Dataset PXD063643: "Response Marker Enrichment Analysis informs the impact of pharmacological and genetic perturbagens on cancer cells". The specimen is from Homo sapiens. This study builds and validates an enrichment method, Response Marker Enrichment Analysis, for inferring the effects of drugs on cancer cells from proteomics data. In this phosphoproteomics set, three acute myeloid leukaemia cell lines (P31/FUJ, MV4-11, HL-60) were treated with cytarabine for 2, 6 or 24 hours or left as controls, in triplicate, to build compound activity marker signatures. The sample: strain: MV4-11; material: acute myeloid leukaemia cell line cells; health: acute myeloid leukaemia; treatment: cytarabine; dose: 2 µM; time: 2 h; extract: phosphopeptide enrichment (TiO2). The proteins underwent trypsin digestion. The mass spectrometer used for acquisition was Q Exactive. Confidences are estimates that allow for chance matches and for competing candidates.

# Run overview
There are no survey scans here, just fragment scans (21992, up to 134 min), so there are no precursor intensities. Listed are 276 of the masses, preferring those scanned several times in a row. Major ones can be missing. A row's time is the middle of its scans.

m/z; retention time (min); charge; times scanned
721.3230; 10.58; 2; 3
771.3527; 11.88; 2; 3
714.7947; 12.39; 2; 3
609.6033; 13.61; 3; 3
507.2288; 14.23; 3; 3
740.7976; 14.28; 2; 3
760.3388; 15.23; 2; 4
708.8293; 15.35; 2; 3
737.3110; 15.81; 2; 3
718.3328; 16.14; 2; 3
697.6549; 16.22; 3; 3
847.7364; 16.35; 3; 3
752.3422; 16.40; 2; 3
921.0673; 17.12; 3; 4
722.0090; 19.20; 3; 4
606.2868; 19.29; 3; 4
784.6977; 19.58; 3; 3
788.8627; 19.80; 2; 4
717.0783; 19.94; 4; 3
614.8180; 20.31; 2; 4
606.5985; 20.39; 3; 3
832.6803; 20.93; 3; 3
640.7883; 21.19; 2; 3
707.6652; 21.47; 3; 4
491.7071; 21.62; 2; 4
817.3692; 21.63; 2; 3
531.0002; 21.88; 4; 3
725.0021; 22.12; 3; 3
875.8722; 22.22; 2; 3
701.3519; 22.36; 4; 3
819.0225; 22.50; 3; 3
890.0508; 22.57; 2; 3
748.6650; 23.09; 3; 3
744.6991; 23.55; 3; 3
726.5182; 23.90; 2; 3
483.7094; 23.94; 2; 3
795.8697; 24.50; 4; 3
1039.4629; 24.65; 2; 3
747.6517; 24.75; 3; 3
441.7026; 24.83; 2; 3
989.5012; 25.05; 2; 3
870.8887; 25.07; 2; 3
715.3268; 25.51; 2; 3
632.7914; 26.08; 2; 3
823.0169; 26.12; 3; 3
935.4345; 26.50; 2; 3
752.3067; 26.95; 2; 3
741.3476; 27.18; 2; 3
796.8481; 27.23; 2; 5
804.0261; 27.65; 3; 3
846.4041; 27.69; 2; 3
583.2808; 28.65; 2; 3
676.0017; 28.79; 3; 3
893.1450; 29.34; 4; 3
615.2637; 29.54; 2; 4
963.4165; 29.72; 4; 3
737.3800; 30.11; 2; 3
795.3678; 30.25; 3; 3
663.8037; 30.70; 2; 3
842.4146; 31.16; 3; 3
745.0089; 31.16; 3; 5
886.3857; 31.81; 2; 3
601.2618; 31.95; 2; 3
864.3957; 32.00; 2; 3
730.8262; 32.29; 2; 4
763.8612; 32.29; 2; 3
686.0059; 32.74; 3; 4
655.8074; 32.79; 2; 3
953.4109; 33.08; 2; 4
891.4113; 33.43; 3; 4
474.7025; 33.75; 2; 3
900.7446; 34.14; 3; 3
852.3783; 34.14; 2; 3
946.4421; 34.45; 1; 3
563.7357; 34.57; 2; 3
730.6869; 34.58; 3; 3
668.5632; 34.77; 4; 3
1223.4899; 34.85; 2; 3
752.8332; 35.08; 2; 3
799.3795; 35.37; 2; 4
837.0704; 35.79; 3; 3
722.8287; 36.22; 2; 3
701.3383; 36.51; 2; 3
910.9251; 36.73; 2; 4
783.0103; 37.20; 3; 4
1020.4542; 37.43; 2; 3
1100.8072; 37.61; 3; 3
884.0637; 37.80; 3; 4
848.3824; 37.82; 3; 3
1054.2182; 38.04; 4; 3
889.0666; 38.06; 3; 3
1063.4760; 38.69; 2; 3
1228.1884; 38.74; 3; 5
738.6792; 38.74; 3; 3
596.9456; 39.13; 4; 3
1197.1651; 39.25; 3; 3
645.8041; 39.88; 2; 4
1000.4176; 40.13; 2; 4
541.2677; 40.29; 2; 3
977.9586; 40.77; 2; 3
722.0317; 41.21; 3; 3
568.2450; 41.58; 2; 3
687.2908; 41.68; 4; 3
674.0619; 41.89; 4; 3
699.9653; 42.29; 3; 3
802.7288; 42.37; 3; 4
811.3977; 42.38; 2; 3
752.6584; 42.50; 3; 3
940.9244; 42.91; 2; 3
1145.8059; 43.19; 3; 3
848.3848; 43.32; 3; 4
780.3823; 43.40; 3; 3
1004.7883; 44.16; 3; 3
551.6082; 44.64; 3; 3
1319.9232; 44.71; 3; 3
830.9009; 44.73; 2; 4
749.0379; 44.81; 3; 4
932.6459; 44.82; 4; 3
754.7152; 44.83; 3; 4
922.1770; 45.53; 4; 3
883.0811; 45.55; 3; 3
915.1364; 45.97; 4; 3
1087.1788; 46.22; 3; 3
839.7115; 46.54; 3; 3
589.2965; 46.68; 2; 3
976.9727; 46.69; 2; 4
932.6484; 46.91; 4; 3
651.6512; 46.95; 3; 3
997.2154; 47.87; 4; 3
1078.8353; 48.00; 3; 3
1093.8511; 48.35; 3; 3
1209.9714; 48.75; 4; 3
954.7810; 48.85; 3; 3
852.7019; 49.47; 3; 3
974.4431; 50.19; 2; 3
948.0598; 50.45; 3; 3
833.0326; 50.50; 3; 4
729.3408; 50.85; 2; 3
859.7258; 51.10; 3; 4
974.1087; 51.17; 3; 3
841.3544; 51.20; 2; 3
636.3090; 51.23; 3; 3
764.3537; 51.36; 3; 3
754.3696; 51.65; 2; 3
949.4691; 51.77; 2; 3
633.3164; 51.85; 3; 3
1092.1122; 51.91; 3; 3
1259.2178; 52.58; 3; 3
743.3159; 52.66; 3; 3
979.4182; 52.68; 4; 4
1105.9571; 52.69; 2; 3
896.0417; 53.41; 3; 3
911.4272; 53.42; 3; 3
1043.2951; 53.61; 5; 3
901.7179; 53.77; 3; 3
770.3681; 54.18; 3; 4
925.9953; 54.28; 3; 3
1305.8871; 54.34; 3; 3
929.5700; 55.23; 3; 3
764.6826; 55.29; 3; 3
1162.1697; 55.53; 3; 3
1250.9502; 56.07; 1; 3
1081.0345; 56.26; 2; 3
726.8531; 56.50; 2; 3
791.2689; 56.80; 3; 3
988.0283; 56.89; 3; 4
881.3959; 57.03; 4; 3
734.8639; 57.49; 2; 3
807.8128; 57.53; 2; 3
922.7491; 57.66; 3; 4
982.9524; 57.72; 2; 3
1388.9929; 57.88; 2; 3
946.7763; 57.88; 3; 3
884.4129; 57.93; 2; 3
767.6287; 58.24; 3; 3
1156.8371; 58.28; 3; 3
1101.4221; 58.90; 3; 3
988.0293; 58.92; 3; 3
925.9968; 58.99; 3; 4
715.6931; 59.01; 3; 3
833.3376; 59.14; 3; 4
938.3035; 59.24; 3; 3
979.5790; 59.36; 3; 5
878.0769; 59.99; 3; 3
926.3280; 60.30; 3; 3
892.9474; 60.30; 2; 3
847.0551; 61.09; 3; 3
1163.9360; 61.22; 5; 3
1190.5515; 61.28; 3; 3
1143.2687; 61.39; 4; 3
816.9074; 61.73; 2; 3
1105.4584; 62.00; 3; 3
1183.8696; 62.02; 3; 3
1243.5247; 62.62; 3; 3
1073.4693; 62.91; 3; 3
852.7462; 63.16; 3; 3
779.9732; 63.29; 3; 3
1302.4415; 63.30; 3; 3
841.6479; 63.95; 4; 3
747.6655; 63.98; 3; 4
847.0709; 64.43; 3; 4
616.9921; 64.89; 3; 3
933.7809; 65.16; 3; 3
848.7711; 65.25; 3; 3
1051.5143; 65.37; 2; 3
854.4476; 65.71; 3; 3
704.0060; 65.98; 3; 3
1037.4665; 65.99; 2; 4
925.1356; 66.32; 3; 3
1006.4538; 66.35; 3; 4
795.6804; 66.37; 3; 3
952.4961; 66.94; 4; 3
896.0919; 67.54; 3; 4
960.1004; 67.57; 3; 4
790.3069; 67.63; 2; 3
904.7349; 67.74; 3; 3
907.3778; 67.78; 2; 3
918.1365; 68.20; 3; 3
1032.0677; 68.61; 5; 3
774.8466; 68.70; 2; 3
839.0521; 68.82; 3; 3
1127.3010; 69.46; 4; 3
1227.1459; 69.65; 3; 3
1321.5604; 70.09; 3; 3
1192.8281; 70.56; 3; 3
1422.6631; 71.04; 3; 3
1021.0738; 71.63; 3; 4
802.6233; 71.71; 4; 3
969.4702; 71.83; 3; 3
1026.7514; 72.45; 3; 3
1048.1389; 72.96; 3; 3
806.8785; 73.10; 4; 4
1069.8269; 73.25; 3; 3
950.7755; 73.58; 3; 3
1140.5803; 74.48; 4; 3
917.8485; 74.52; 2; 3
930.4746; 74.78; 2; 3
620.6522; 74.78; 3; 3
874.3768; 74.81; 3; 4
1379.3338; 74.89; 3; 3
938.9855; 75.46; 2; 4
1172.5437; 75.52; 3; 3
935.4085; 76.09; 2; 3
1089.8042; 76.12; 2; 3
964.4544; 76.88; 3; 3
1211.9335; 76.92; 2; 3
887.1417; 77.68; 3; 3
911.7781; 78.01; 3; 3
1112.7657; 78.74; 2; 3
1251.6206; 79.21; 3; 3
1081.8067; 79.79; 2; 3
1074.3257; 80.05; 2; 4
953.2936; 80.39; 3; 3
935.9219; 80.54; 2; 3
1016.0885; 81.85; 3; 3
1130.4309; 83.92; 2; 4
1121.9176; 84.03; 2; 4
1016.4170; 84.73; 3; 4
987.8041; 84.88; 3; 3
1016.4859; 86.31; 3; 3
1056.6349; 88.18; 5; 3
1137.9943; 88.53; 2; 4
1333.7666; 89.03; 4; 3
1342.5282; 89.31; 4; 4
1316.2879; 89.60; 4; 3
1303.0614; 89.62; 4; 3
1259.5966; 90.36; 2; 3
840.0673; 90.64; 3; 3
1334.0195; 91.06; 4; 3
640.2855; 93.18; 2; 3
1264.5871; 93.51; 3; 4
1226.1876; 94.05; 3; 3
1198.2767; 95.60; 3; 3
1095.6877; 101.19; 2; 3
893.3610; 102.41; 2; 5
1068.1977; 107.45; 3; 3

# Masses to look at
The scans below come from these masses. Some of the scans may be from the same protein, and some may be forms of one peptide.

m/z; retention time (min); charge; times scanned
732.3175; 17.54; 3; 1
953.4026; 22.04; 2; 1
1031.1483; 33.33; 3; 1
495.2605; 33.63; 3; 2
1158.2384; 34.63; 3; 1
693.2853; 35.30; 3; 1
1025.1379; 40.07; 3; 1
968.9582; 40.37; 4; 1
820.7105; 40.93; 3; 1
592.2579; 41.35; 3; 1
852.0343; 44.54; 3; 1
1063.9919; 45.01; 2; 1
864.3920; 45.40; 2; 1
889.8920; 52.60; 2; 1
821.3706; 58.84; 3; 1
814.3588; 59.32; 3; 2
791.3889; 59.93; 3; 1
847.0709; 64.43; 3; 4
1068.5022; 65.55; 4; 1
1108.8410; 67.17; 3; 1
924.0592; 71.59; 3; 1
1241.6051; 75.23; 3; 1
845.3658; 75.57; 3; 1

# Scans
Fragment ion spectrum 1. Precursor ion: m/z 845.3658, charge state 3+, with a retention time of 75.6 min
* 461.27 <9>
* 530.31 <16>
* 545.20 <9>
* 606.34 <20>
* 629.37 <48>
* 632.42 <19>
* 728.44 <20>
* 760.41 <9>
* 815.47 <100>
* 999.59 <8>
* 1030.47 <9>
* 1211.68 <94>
Annotation: 530.31 (y(4)), 545.20 (b(5)-H3PO4), 606.34 (y(11)^2), 629.37 (y(5)), 728.44 (y(6)), 815.47 (y(7)), 999.59 (y(9)), 1211.68 (y(11))
Ranking:
1. [Acetyl]-MNS[Phospho]STSTM[Oxidation]SEEPDALSVVNQLR, probability 35%
2. [Acetyl]-M[Oxidation]NS[Phospho]STSTMSEEPDALSVVNQLR, probability 10%
3. [Acetyl]-M[Oxidation]NSSTS[Phospho]TMSEEPDALSVVNQLR, probability 10%
4. [Acetyl]-M[Oxidation]NSS[Phospho]TSTMSEEPDALSVVNQLR, probability 10%
The site of the modification is ambiguous.

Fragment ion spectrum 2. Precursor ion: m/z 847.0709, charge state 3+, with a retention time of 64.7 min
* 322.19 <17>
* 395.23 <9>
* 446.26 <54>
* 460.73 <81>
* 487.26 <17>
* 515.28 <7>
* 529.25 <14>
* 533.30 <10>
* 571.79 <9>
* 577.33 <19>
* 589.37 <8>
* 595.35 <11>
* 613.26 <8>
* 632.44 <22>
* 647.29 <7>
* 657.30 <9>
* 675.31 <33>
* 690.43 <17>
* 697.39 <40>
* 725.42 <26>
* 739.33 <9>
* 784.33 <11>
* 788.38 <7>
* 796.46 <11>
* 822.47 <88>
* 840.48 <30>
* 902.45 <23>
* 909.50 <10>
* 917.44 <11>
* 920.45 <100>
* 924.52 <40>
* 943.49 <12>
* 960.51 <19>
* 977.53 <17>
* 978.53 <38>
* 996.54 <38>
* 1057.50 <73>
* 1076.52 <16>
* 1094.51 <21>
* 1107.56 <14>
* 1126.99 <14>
Annotation: 446.26 (y(4)), 460.73 (y(8)^2), 515.28 (y(5)-H3PO4), 577.33 (b(6)-H3PO4), 613.26 (y(5)), 657.30 (b(6)-H2O), 675.31 (b(6)), 725.42 (y(7)-H3PO4), 822.47 (y(8)-H3PO4), 909.50 (y(9)-H3PO4), 917.44 (b(8)), 920.45 (y(8)), 977.53 (b(10)-H3PO4), 996.54 (y(10)-H3PO4), 1057.50 (b(10)-H2O), 1094.51 (y(10))
Ranking:
1. TPS[Phospho]PLVLEGTIEQSSPPLS[Phospho]PTTK, probability 55%
2. T[Phospho]PSPLVLEGTIEQSSPPLS[Phospho]PTTK, probability 35%
The site of the modification is ambiguous.

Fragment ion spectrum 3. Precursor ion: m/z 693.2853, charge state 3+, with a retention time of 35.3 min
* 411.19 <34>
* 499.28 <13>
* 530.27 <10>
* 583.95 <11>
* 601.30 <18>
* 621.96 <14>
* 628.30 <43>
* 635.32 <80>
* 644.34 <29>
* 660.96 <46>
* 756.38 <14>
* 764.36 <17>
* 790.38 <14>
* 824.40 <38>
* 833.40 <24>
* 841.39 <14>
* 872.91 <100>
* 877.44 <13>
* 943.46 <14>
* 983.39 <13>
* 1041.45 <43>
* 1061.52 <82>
Annotation: 635.32 (y(5)), 764.36 (y(6)), 877.44 (y(7)), 1061.52 (y(9))
Ranking:
1. HPS[Phospho]YRS[Phospho]EPSLEPESFR, probability 45%
2. HPS[Phospho]Y[Phospho]RSEPSLEPESFR, probability 20%
3. HPSY[Phospho]RS[Phospho]EPSLEPESFR, probability 15%
The site of the modification is ambiguous.

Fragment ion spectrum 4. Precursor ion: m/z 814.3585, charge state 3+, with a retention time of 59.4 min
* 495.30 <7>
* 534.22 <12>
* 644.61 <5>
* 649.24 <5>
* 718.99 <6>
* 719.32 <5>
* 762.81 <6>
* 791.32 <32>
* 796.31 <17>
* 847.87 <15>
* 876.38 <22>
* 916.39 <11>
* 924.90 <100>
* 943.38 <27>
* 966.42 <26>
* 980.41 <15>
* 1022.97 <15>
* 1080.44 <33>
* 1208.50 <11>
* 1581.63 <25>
Annotation: 534.22 (y(4)), 649.24 (y(5)), 762.81 (y(12)^2), 791.32 (y(13)^2), 796.31 (y(6)), 847.87 (y(14)^2), 876.38 (y(15)^2), 916.39 (y(16)-NH3^2), 924.90 (y(16)^2), 943.38 (y(7)), 966.42 (y(17)-H3PO4^2), 1022.97 (y(18)-H3PO4^2), 1080.44 (y(8)), 1208.50 (y(9)), 1581.63 (y(13))
Ranking:
1. GLQLT[Phospho]PGIGGMQQHFFDDEDR, probability 99%

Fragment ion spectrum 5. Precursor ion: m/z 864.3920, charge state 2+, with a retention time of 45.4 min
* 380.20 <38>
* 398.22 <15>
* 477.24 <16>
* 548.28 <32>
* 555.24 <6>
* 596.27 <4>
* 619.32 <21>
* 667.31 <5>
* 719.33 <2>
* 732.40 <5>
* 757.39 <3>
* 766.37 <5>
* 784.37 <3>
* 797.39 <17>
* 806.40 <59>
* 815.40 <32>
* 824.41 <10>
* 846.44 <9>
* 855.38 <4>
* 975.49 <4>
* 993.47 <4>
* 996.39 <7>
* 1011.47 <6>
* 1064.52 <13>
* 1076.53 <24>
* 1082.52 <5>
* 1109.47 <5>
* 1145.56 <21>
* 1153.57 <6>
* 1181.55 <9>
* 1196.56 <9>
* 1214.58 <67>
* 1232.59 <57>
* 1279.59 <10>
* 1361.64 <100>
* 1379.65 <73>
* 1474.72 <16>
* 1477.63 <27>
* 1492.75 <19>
Annotation: 380.20 (b(3)-H2O), 398.22 (b(3)), 477.24 (y(4)), 548.28 (y(5)), 555.24 (b(9)^2), 619.32 (y(6)), 732.40 (y(7)), 784.37 (b(7)-H3PO4), 815.40 (precursor-H3PO4^2), 846.44 (y(8)), 855.38 (precursor-H2O^2), 975.49 (y(9)), 996.39 (b(8)), 1011.47 (b(9)-H3PO4), 1076.53 (y(10)), 1082.52 (b(10)-H3PO4), 1109.47 (b(9)), 1145.56 (y(11)-H3PO4), 1153.57 (b(11)-H3PO4), 1232.59 (y(12)-H3PO4), 1379.65 (y(13)-H3PO4), 1477.63 (y(13)), 1492.75 (y(14)-H3PO4)
Ranking:
1. HLFSS[Phospho]TENLAAGSWK, probability 85%
2. HLFS[Phospho]STENLAAGSWK, probability 5%
The site of the modification is ambiguous.

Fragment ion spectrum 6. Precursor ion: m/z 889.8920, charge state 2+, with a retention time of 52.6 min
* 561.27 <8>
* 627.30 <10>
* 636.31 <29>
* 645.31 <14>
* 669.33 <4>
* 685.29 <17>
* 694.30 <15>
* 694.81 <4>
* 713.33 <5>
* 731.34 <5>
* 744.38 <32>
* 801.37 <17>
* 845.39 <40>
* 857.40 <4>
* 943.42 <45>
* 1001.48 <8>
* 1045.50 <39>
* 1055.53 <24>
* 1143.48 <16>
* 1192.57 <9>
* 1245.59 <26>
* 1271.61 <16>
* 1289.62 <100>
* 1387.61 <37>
Annotation: 561.27 (y(5)), 636.31 (b(5)), 645.31 (y(12)-H3PO4^2), 694.30 (y(12)^2), 731.34 (y(7)-H3PO4), 845.39 (y(8)-H3PO4), 1045.50 (y(10)-H3PO4), 1143.48 (y(10)), 1192.57 (y(11)-H3PO4), 1289.62 (y(12)-H3PO4), 1387.61 (y(12))
Ranking:
1. DLYPFTVNTS[Phospho]NQGSR, probability 45%
2. DLYPFTVNT[Phospho]SNQGSR, probability 35%
3. DLYPFTVNTSNQGS[Phospho]R, probability 5%
The site of the modification is ambiguous.

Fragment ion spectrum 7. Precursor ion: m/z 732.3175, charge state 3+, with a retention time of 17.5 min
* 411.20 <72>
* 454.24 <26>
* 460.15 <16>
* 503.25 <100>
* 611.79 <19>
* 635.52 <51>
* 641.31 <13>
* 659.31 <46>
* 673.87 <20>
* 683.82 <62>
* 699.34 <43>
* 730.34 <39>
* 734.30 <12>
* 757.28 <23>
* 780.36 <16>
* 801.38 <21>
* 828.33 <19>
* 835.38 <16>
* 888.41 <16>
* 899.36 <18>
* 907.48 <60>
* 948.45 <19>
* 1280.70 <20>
Annotation: 411.20 (b(6)), 503.25 (y(5)), 659.31 (y(7)-H3PO4), 730.34 (y(8)-H3PO4), 757.28 (y(7)), 780.36 (b(11)), 801.38 (y(9)-H3PO4), 828.33 (y(8)), 888.41 (y(10)-H3PO4), 899.36 (y(9)), 948.45 (b(13))
Ranking:
1. GGPGAAPGGASPASSSSAASS[Phospho]PSSGR, probability 80%
2. GGPGAAPGGASPASSSSAAS[Phospho]SPSSGR, probability 10%
The site of the modification is ambiguous.

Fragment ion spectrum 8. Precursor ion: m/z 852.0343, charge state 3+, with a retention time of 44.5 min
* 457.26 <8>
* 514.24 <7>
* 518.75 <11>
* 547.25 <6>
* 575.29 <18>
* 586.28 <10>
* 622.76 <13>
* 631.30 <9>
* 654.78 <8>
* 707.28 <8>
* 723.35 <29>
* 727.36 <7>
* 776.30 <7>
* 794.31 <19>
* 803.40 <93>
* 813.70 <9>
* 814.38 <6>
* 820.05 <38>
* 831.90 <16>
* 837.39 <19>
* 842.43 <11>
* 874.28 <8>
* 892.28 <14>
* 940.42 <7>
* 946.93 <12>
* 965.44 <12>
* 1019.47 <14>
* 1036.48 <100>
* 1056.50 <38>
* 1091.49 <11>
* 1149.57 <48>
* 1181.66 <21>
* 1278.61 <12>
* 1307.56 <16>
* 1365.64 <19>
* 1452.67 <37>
Annotation: 518.75 (y(8)^2), 547.25 (b(5)-H3PO4), 575.29 (y(9)^2), 586.28 (y(4)), 631.30 (y(10)-NH3^2), 707.28 (b(6)-H3PO4), 723.35 (y(5)), 794.31 (b(7)-H3PO4), 831.90 (y(14)^2), 837.39 (y(6)), 874.28 (b(7)-H2O), 892.28 (b(7)), 946.93 (y(16)-NH3^2), 965.44 (y(7)), 1019.47 (y(8)-NH3), 1036.48 (y(8)), 1091.49 (b(10)-H3PO4), 1149.57 (y(9)), 1278.61 (y(10)), 1307.56 (b(12)-H3PO4), 1365.64 (y(11)), 1452.67 (y(12))
Ranking:
1. SS[Phospho]DKFC[Carbamidomethyl]SPISSELAQNHEFYK, probability 50%
2. SSDKFC[Carbamidomethyl]S[Phospho]PISSELAQNHEFYK, probability 35%
3. S[Phospho]SDKFC[Carbamidomethyl]SPISSELAQNHEFYK, probability 10%
The site of the modification is ambiguous.

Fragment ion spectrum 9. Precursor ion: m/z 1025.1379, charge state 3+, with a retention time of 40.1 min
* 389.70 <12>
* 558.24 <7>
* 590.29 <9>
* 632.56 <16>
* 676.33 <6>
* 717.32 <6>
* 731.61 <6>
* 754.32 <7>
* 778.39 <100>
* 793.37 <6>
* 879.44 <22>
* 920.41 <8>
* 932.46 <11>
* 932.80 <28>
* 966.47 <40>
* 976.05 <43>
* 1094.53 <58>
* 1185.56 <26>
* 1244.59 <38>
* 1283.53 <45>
Annotation: 389.70 (y(8)^2), 676.33 (y(14)^2), 778.39 (y(8)), 879.44 (y(9)), 932.46 (y(28)^3), 932.80 (y(28)^3 13C), 966.47 (y(10)), 1094.53 (y(11)), 1185.56 (b(11)-H3PO4), 1244.59 (y(25)^2), 1283.53 (b(11))
Ranking:
1. [Gln->pyro-Glu]-QS[Phospho]PPLPGREEEPGLGDSGIQSTPGSGHAPR, probability 60%

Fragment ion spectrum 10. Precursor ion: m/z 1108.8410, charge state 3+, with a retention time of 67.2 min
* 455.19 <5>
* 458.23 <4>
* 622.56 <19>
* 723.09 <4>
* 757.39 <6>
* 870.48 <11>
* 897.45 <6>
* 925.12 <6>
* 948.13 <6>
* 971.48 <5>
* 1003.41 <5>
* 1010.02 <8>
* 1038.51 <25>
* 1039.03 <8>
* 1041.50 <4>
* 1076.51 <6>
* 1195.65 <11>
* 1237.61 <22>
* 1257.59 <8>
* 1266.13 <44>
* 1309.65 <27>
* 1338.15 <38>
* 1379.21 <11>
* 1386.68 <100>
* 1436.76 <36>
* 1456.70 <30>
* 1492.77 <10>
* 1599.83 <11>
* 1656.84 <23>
Annotation: 455.19 (b(5)-H3PO4), 458.23 (y(4)), 757.39 (y(6)), 870.48 (y(7)), 897.45 (y(16)^2), 1010.02 (y(19)^2), 1038.51 (y(20)^2), 1195.65 (y(10)), 1237.61 (y(26)^2), 1266.13 (y(27)^2), 1309.65 (y(28)^2), 1338.15 (y(29)^2), 1386.68 (y(30)^2), 1436.76 (y(13)), 1456.70 (y(32)-H3PO4^2), 1599.83 (y(14)), 1656.84 (y(15))
Ranking:
1. NEAAS[Phospho]PGSGGGGGGLGPGAHGYGPSPIDLWLDAPR, probability 90%

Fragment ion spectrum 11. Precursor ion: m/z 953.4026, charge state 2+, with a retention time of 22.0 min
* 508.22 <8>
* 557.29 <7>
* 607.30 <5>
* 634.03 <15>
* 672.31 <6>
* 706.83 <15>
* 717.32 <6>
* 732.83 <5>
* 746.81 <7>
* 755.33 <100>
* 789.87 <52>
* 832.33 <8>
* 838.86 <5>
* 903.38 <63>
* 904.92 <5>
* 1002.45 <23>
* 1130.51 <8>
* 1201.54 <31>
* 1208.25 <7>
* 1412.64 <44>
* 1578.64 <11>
Annotation: 557.29 (y(4)), 672.31 (y(5)), 706.83 (y(12)^2), 789.87 (y(14)-H3PO4^2), 903.38 (y(7)), 1002.45 (y(8)), 1130.51 (y(9)), 1201.54 (y(10)), 1412.64 (y(12))
Ranking:
1. ASAPS[Phospho]PNAQVAC[Carbamidomethyl]DHC[Carbamidomethyl]LK, probability 98%

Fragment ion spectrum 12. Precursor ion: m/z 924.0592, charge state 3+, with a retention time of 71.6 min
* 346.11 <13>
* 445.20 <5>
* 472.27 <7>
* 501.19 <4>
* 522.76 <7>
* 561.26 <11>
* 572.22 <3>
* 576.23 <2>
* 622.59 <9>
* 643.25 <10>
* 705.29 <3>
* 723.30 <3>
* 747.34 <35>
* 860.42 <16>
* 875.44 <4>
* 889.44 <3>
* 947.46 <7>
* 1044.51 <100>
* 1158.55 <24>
Annotation: 445.20 (b(4)), 522.76 (y(8)^2), 561.26 (y(4)), 747.34 (y(5)), 860.42 (y(6)), 947.46 (y(7)), 1044.51 (y(8)), 1158.55 (y(9))
Ranking:
1. TEDVM[Oxidation]FIS[Phospho]DNESFNPSLWEEQR isolated at M+1, probability 45%
2. TEDVM[Oxidation]FISDNES[Phospho]FNPSLWEEQR isolated at M+1, probability 35%
3. T[Phospho]EDVM[Oxidation]FISDNESFNPSLWEEQR isolated at M+1, probability 5%
The site of the modification is ambiguous.

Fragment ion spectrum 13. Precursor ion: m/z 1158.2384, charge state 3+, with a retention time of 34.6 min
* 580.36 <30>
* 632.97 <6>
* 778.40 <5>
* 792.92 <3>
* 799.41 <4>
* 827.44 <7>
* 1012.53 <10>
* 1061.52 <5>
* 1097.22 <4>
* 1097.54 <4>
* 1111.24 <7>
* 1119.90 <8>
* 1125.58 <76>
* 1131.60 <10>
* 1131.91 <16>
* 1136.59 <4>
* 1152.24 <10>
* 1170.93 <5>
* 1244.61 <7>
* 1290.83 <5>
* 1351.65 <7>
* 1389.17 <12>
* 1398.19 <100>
Annotation: 580.36 (b(5)-H3PO4), 778.40 (y(8)), 792.92 (b(14)-H3PO4^2), 1012.53 (b(19)-H3PO4^2), 1061.52 (b(19)^2), 1125.58 (precursor-H3PO4^3), 1152.24 (precursor-H2O^3), 1244.61 (y(25)^2), 1351.65 (y(14)), 1389.17 (y(28)-H2O^2), 1398.19 (y(28)^2)
Ranking:
1. LLRQS[Phospho]PPLPGREEEPGLGDSGIQSTPGSGHAPR, probability 60%

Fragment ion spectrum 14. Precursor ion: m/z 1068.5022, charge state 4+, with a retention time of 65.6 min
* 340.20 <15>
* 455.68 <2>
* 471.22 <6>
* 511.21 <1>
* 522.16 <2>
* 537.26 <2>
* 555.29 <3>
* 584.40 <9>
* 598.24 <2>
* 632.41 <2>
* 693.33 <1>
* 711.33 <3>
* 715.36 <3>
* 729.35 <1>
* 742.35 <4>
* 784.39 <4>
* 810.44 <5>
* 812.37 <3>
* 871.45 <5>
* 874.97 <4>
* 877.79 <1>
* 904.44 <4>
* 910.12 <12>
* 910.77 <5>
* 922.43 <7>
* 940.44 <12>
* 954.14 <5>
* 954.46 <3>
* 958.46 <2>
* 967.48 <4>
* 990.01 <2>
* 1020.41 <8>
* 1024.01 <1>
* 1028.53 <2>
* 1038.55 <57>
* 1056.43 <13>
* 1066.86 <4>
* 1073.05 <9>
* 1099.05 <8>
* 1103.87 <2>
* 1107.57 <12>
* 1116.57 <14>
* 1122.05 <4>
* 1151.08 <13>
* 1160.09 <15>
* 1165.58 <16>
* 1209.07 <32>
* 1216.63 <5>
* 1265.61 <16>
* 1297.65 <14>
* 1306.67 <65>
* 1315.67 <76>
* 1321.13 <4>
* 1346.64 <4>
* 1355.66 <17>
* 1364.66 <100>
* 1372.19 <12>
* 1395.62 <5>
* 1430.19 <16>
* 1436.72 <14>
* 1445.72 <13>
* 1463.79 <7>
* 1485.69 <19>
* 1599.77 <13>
Annotation: 522.16 (b(5)-H2O), 729.35 (b(8)-H3PO4), 810.44 (y(15)^2), 874.97 (y(16)^2), 910.12 (y(25)^3), 958.46 (b(10)-H3PO4), 990.01 (y(18)^2), 1038.55 (y(19)^2), 1056.43 (b(10)), 1073.05 (y(20)-H3PO4^2), 1116.57 (y(21)-H3PO4^2), 1122.05 (y(20)^2), 1160.09 (y(22)-H3PO4^2), 1209.07 (y(22)^2), 1216.63 (y(23)-H3PO4^2), 1265.61 (y(23)^2), 1297.65 (b(13)-H3PO4), 1315.67 (y(25)-H3PO4^2), 1355.66 (y(25)-H2O^2), 1364.66 (y(25)^2), 1395.62 (b(13)), 1463.79 (y(14))
Ranking:
1. SSS[Phospho]PTSSLTQPIEM[Oxidation]PTLSSS[Phospho]PTEERPTVGPGQQDNPLLK isolated at M+1, probability 50%
2. SS[Phospho]SPTSSLTQPIEM[Oxidation]PTLSSS[Phospho]PTEERPTVGPGQQDNPLLK isolated at M+1, probability 10%
3. S[Phospho]SSPTSSLTQPIEM[Oxidation]PTLSSS[Phospho]PTEERPTVGPGQQDNPLLK isolated at M+1, probability 10%
4. SSSPTS[Phospho]SLTQPIEM[Oxidation]PTLSSS[Phospho]PTEERPTVGPGQQDNPLLK isolated at M+1, probability 5%
The site of the modification is ambiguous.

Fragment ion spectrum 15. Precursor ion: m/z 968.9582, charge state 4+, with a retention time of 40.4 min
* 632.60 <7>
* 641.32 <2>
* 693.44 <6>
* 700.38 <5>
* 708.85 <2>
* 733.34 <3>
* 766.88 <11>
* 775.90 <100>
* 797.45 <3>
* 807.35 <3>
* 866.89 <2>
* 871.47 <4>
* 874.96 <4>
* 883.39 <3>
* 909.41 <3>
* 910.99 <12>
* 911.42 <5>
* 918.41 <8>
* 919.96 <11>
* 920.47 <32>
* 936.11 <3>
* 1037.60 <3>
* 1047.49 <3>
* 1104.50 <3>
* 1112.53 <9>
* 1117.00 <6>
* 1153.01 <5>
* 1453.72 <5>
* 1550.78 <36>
Annotation: 766.88 (y(16)-H2O^2), 775.90 (y(16)^2), 797.45 (y(8)), 918.41 (b(16)-NH3^2), 1112.53 (b(21)-H3PO4^2), 1117.00 (b(20)-H2O^2), 1153.01 (b(21)-NH3^2), 1453.72 (y(15)), 1550.78 (y(16))
Ranking:
1. QRTSSVVEEHFQASVS[Phospho]PTEAAPPATGDQSPGLGTQPK isolated at M+1, probability 20%
2. QRTSSVVEEHFQAS[Phospho]VSPTEAAPPATGDQSPGLGTQPK isolated at M+1, probability 10%
3. QRTSS[Phospho]VVEEHFQASVSPTEAAPPATGDQSPGLGTQPK isolated at M+1, probability 10%
4. QRTS[Phospho]SVVEEHFQASVSPTEAAPPATGDQSPGLGTQPK isolated at M+1, probability 10%
The site of the modification is ambiguous.

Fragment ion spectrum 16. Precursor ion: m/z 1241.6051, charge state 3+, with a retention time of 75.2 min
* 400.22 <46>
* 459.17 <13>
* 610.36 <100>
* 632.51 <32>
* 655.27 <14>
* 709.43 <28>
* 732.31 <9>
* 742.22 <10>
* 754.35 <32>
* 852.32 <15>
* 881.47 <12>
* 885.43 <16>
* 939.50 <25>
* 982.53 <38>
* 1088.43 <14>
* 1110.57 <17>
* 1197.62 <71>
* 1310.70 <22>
Annotation: 400.22 (y(4)), 610.36 (y(6)), 709.43 (y(7)), 881.47 (y(9)), 939.50 (y(19)^2), 982.53 (y(10)), 1110.57 (y(11)), 1197.62 (y(12)), 1310.70 (y(13))
Ranking:
1. S[Phospho]M[Oxidation]EELTVIQC[Carbamidomethyl]TSQELPAQTGLLSQTGDVPLPAGR, probability 30%
2. SM[Oxidation]EELT[Phospho]VIQC[Carbamidomethyl]TSQELPAQTGLLSQTGDVPLPAGR, probability 25%
3. SM[Oxidation]EELTVIQC[Carbamidomethyl]TS[Phospho]QELPAQTGLLSQTGDVPLPAGR, probability 20%
4. SM[Oxidation]EELTVIQC[Carbamidomethyl]T[Phospho]SQELPAQTGLLSQTGDVPLPAGR, probability 10%
The site of the modification is ambiguous.

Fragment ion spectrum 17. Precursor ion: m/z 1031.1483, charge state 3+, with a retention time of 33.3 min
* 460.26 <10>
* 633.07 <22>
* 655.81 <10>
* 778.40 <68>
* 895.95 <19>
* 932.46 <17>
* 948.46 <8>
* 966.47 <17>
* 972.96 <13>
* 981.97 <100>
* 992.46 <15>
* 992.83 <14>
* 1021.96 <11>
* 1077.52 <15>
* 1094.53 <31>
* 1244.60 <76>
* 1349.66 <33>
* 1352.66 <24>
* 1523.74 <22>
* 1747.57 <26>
Annotation: 778.40 (y(8)), 895.95 (y(19)^2), 932.46 (y(28)^3), 948.46 (y(10)-H2O), 966.47 (y(10)), 1077.52 (y(11)-NH3), 1094.53 (y(11)), 1244.60 (y(25)^2), 1349.66 (y(27)^2), 1523.74 (y(16))
Ranking:
1. QS[Phospho]PPLPGREEEPGLGDSGIQSTPGSGHAPR isolated at M+1, probability 55%

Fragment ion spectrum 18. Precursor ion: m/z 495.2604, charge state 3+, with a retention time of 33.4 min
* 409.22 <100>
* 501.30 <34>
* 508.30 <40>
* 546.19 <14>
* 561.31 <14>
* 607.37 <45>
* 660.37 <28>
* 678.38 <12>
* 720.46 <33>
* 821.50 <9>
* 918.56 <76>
Annotation: 501.30 (y(9)-H3PO4^2), 508.30 (y(4)), 607.37 (y(5)), 720.46 (y(6)), 821.50 (y(7)), 918.56 (y(8))
Ranking:
1. TVPST[Phospho]PTLVVPHR, probability 85%
2. T[Phospho]VPSTPTLVVPHR, probability 5%
3. TVPS[Phospho]TPTLVVPHR, probability 5%
The site of the modification is ambiguous.

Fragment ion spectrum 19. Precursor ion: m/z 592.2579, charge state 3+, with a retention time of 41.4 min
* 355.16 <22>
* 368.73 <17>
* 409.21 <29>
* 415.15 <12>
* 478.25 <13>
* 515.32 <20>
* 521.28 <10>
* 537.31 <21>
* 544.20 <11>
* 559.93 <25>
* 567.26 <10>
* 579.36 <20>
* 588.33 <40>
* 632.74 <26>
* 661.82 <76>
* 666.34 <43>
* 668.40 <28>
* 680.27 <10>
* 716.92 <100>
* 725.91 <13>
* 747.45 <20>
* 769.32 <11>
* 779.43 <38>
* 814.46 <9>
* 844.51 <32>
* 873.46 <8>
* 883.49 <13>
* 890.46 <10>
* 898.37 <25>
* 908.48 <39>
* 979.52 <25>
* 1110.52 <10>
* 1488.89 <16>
Annotation: 355.16 (b(3)-H3PO4), 409.21 (y(3)), 537.31 (y(4)), 661.82 (y(11)^2), 666.34 (y(5)), 769.32 (b(7)-H3PO4), 779.43 (y(6)), 890.46 (y(7)-H2O), 898.37 (b(8)-H3PO4), 908.48 (y(7)), 979.52 (y(8))
Ranking:
1. [Acetyl]-S[Phospho]DKPDMAEIEKFDK, probability 99%

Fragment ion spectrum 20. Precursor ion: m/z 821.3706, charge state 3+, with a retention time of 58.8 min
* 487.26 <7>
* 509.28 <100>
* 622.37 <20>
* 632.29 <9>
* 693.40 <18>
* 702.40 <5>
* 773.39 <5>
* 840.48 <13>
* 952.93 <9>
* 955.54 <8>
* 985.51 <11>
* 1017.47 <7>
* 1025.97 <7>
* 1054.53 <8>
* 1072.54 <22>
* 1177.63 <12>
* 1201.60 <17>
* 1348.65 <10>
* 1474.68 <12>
Annotation: 509.28 (y(4)), 622.37 (y(5)), 693.40 (y(6)), 985.51 (y(8)), 1025.97 (y(18)-H3PO4^2), 1054.53 (y(9)-H2O), 1072.54 (y(9)), 1201.60 (y(10)), 1348.65 (y(11)), 1474.68 (y(13)-H3PO4)
Ranking:
1. LSIFDANES[Phospho]GFESYEALPQHK, probability 60%
2. LS[Phospho]IFDANESGFESYEALPQHK, probability 25%
The site of the modification is ambiguous.

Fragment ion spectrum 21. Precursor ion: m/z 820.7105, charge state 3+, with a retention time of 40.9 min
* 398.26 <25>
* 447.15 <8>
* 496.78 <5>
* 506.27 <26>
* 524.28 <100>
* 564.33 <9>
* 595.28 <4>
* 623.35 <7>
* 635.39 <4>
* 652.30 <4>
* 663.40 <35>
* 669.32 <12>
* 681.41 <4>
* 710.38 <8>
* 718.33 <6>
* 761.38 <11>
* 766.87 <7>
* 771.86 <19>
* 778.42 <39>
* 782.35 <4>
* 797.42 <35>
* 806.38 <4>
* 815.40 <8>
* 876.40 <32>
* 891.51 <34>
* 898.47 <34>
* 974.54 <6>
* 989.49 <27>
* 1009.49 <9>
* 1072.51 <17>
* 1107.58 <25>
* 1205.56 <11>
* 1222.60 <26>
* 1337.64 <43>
Annotation: 669.32 (y(12)^2), 718.33 (y(13)-NH3^2), 806.38 (y(7)), 1337.64 (b(11))
Ranking:
1. C[Carbamidomethyl]IVEETYIDLTTESPSSC[Carbamidomethyl]EVK, probability 60%

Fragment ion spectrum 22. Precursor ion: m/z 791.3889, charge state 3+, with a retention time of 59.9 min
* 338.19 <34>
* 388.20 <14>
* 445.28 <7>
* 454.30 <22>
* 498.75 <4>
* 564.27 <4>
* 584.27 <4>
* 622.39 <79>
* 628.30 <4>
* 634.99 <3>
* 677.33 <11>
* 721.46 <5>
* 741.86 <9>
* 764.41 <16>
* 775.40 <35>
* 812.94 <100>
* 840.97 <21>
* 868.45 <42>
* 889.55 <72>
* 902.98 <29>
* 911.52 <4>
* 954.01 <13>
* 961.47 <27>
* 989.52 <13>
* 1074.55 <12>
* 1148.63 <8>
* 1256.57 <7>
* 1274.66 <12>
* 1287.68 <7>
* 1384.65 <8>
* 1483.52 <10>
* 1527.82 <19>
Annotation: 564.27 (y(4)-NH3), 764.41 (y(14)^2), 775.40 (y(6)), 812.94 (y(15)^2), 902.98 (y(17)-H3PO4^2), 961.47 (y(8)), 1074.55 (y(9)), 1274.66 (y(11)), 1527.82 (y(14))
Ranking:
1. DSGPLPT[Phospho]PPGVSLLGEPPKDYR, probability 85%

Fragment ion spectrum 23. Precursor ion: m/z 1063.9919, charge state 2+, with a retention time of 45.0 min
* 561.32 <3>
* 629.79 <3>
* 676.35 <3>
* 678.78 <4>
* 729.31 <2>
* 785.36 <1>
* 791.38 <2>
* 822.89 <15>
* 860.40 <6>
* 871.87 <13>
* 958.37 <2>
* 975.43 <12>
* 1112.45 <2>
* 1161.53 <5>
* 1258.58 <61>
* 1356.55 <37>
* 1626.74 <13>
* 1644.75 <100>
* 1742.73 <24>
Annotation: 561.32 (y(5)), 629.79 (y(12)-H3PO4^2), 676.35 (y(6)), 678.78 (y(12)^2), 729.31 (y(13)^2), 791.38 (y(7)), 860.40 (y(8)-H3PO4), 871.87 (y(16)^2), 958.37 (y(8)), 975.43 (y(9)-H3PO4), 1161.53 (y(11)-H3PO4), 1258.58 (y(12)-H3PO4), 1356.55 (y(12)), 1644.75 (y(16)-H3PO4), 1742.73 (y(16))
Ranking:
1. SAIIPSTTPSVDS[Phospho]DDESVVK, probability 90%

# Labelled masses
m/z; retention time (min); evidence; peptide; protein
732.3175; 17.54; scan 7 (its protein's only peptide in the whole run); GGPGAAPGGASPASSSSAASS[Phospho]PSSGR (site uncertain); KLF16 (rests on one peptide)
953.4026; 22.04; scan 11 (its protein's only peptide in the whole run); ASAPS[Phospho]PNAQVAC[Carbamidomethyl]DHC[Carbamidomethyl]LK; TRIM25 (rests on one peptide)
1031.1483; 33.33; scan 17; QS[Phospho]PPLPGREEEPGLGDSGIQSTPGSGHAPR isolated at M+1 (uncertain); ZDHHC5, if the peptide is right
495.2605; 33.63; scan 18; TVPST[Phospho]PTLVVPHR (site uncertain); TPR
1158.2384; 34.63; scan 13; LLRQS[Phospho]PPLPGREEEPGLGDSGIQSTPGSGHAPR (uncertain); ZDHHC5, if the peptide is right
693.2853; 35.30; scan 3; HPS[Phospho]YRS[Phospho]EPSLEPESFR (site uncertain); ZDHHC5
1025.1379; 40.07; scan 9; [Gln->pyro-Glu]-QS[Phospho]PPLPGREEEPGLGDSGIQSTPGSGHAPR (uncertain); ZDHHC5, if the peptide is right
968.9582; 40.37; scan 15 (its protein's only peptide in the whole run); QRTSSVVEEHFQASVS[Phospho]PTEAAPPATGDQSPGLGTQPK isolated at M+1 (only a guess); ZZEF1, if the peptide is right (rests on one peptide)
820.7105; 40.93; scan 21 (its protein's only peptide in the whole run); C[Carbamidomethyl]IVEETYIDLTTESPSSC[Carbamidomethyl]EVK (uncertain); CASP8AP2, if the peptide is right (rests on one peptide)
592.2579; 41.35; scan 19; [Acetyl]-S[Phospho]DKPDMAEIEKFDK; TMSB4X
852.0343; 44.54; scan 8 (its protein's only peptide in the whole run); SS[Phospho]DKFC[Carbamidomethyl]SPISSELAQNHEFYK (site uncertain); FOXP4 (rests on one peptide)
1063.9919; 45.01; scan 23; SAIIPSTTPSVDS[Phospho]DDESVVK; RAB11FIP1
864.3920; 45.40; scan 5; HLFSS[Phospho]TENLAAGSWK (site uncertain); RAB11FIP1
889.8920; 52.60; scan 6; DLYPFTVNTS[Phospho]NQGSR (site uncertain); DOCK10
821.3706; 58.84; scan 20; LSIFDANES[Phospho]GFESYEALPQHK (site uncertain); DNMT1
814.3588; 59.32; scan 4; GLQLT[Phospho]PGIGGMQQHFFDDEDR; TPR
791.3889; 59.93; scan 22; DSGPLPT[Phospho]PPGVSLLGEPPKDYR; RAVER1
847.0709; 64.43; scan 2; TPS[Phospho]PLVLEGTIEQSSPPLS[Phospho]PTTK (site uncertain); LSP1
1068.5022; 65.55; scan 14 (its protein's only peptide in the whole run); SSS[Phospho]PTSSLTQPIEM[Oxidation]PTLSSS[Phospho]PTEERPTVGPGQQDNPLLK isolated at M+1 (only a guess); KDM3B, if the peptide is right (rests on one peptide)
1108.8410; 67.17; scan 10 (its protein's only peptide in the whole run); NEAAS[Phospho]PGSGGGGGGLGPGAHGYGPSPIDLWLDAPR; HOXA10 (rests on one peptide)
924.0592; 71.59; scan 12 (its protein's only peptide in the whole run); TEDVM[Oxidation]FIS[Phospho]DNESFNPSLWEEQR isolated at M+1 (site uncertain); ERBIN (rests on one peptide)
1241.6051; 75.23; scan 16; S[Phospho]M[Oxidation]EELTVIQC[Carbamidomethyl]TSQELPAQTGLLSQTGDVPLPAGR (site uncertain); Uncharacterized protein FLJ45252 (Q6ZSR9)
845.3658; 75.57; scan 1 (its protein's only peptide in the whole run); [Acetyl]-MNS[Phospho]STSTM[Oxidation]SEEPDALSVVNQLR (only a guess); ARMC1, if the peptide is right (rests on one peptide)

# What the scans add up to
- Scans 4 and 18: 2 peptides of Nucleoprotein TPR (TPR, P12270). These scans cover residues 2112-2145 of its 2363 residues.
- Scans 5 and 23: 2 peptides of Rab11 family-interacting protein 1 (RAB11FIP1, Q6WKZ4). These scans cover residues 190-209 and 353-367 of its 1283 residues.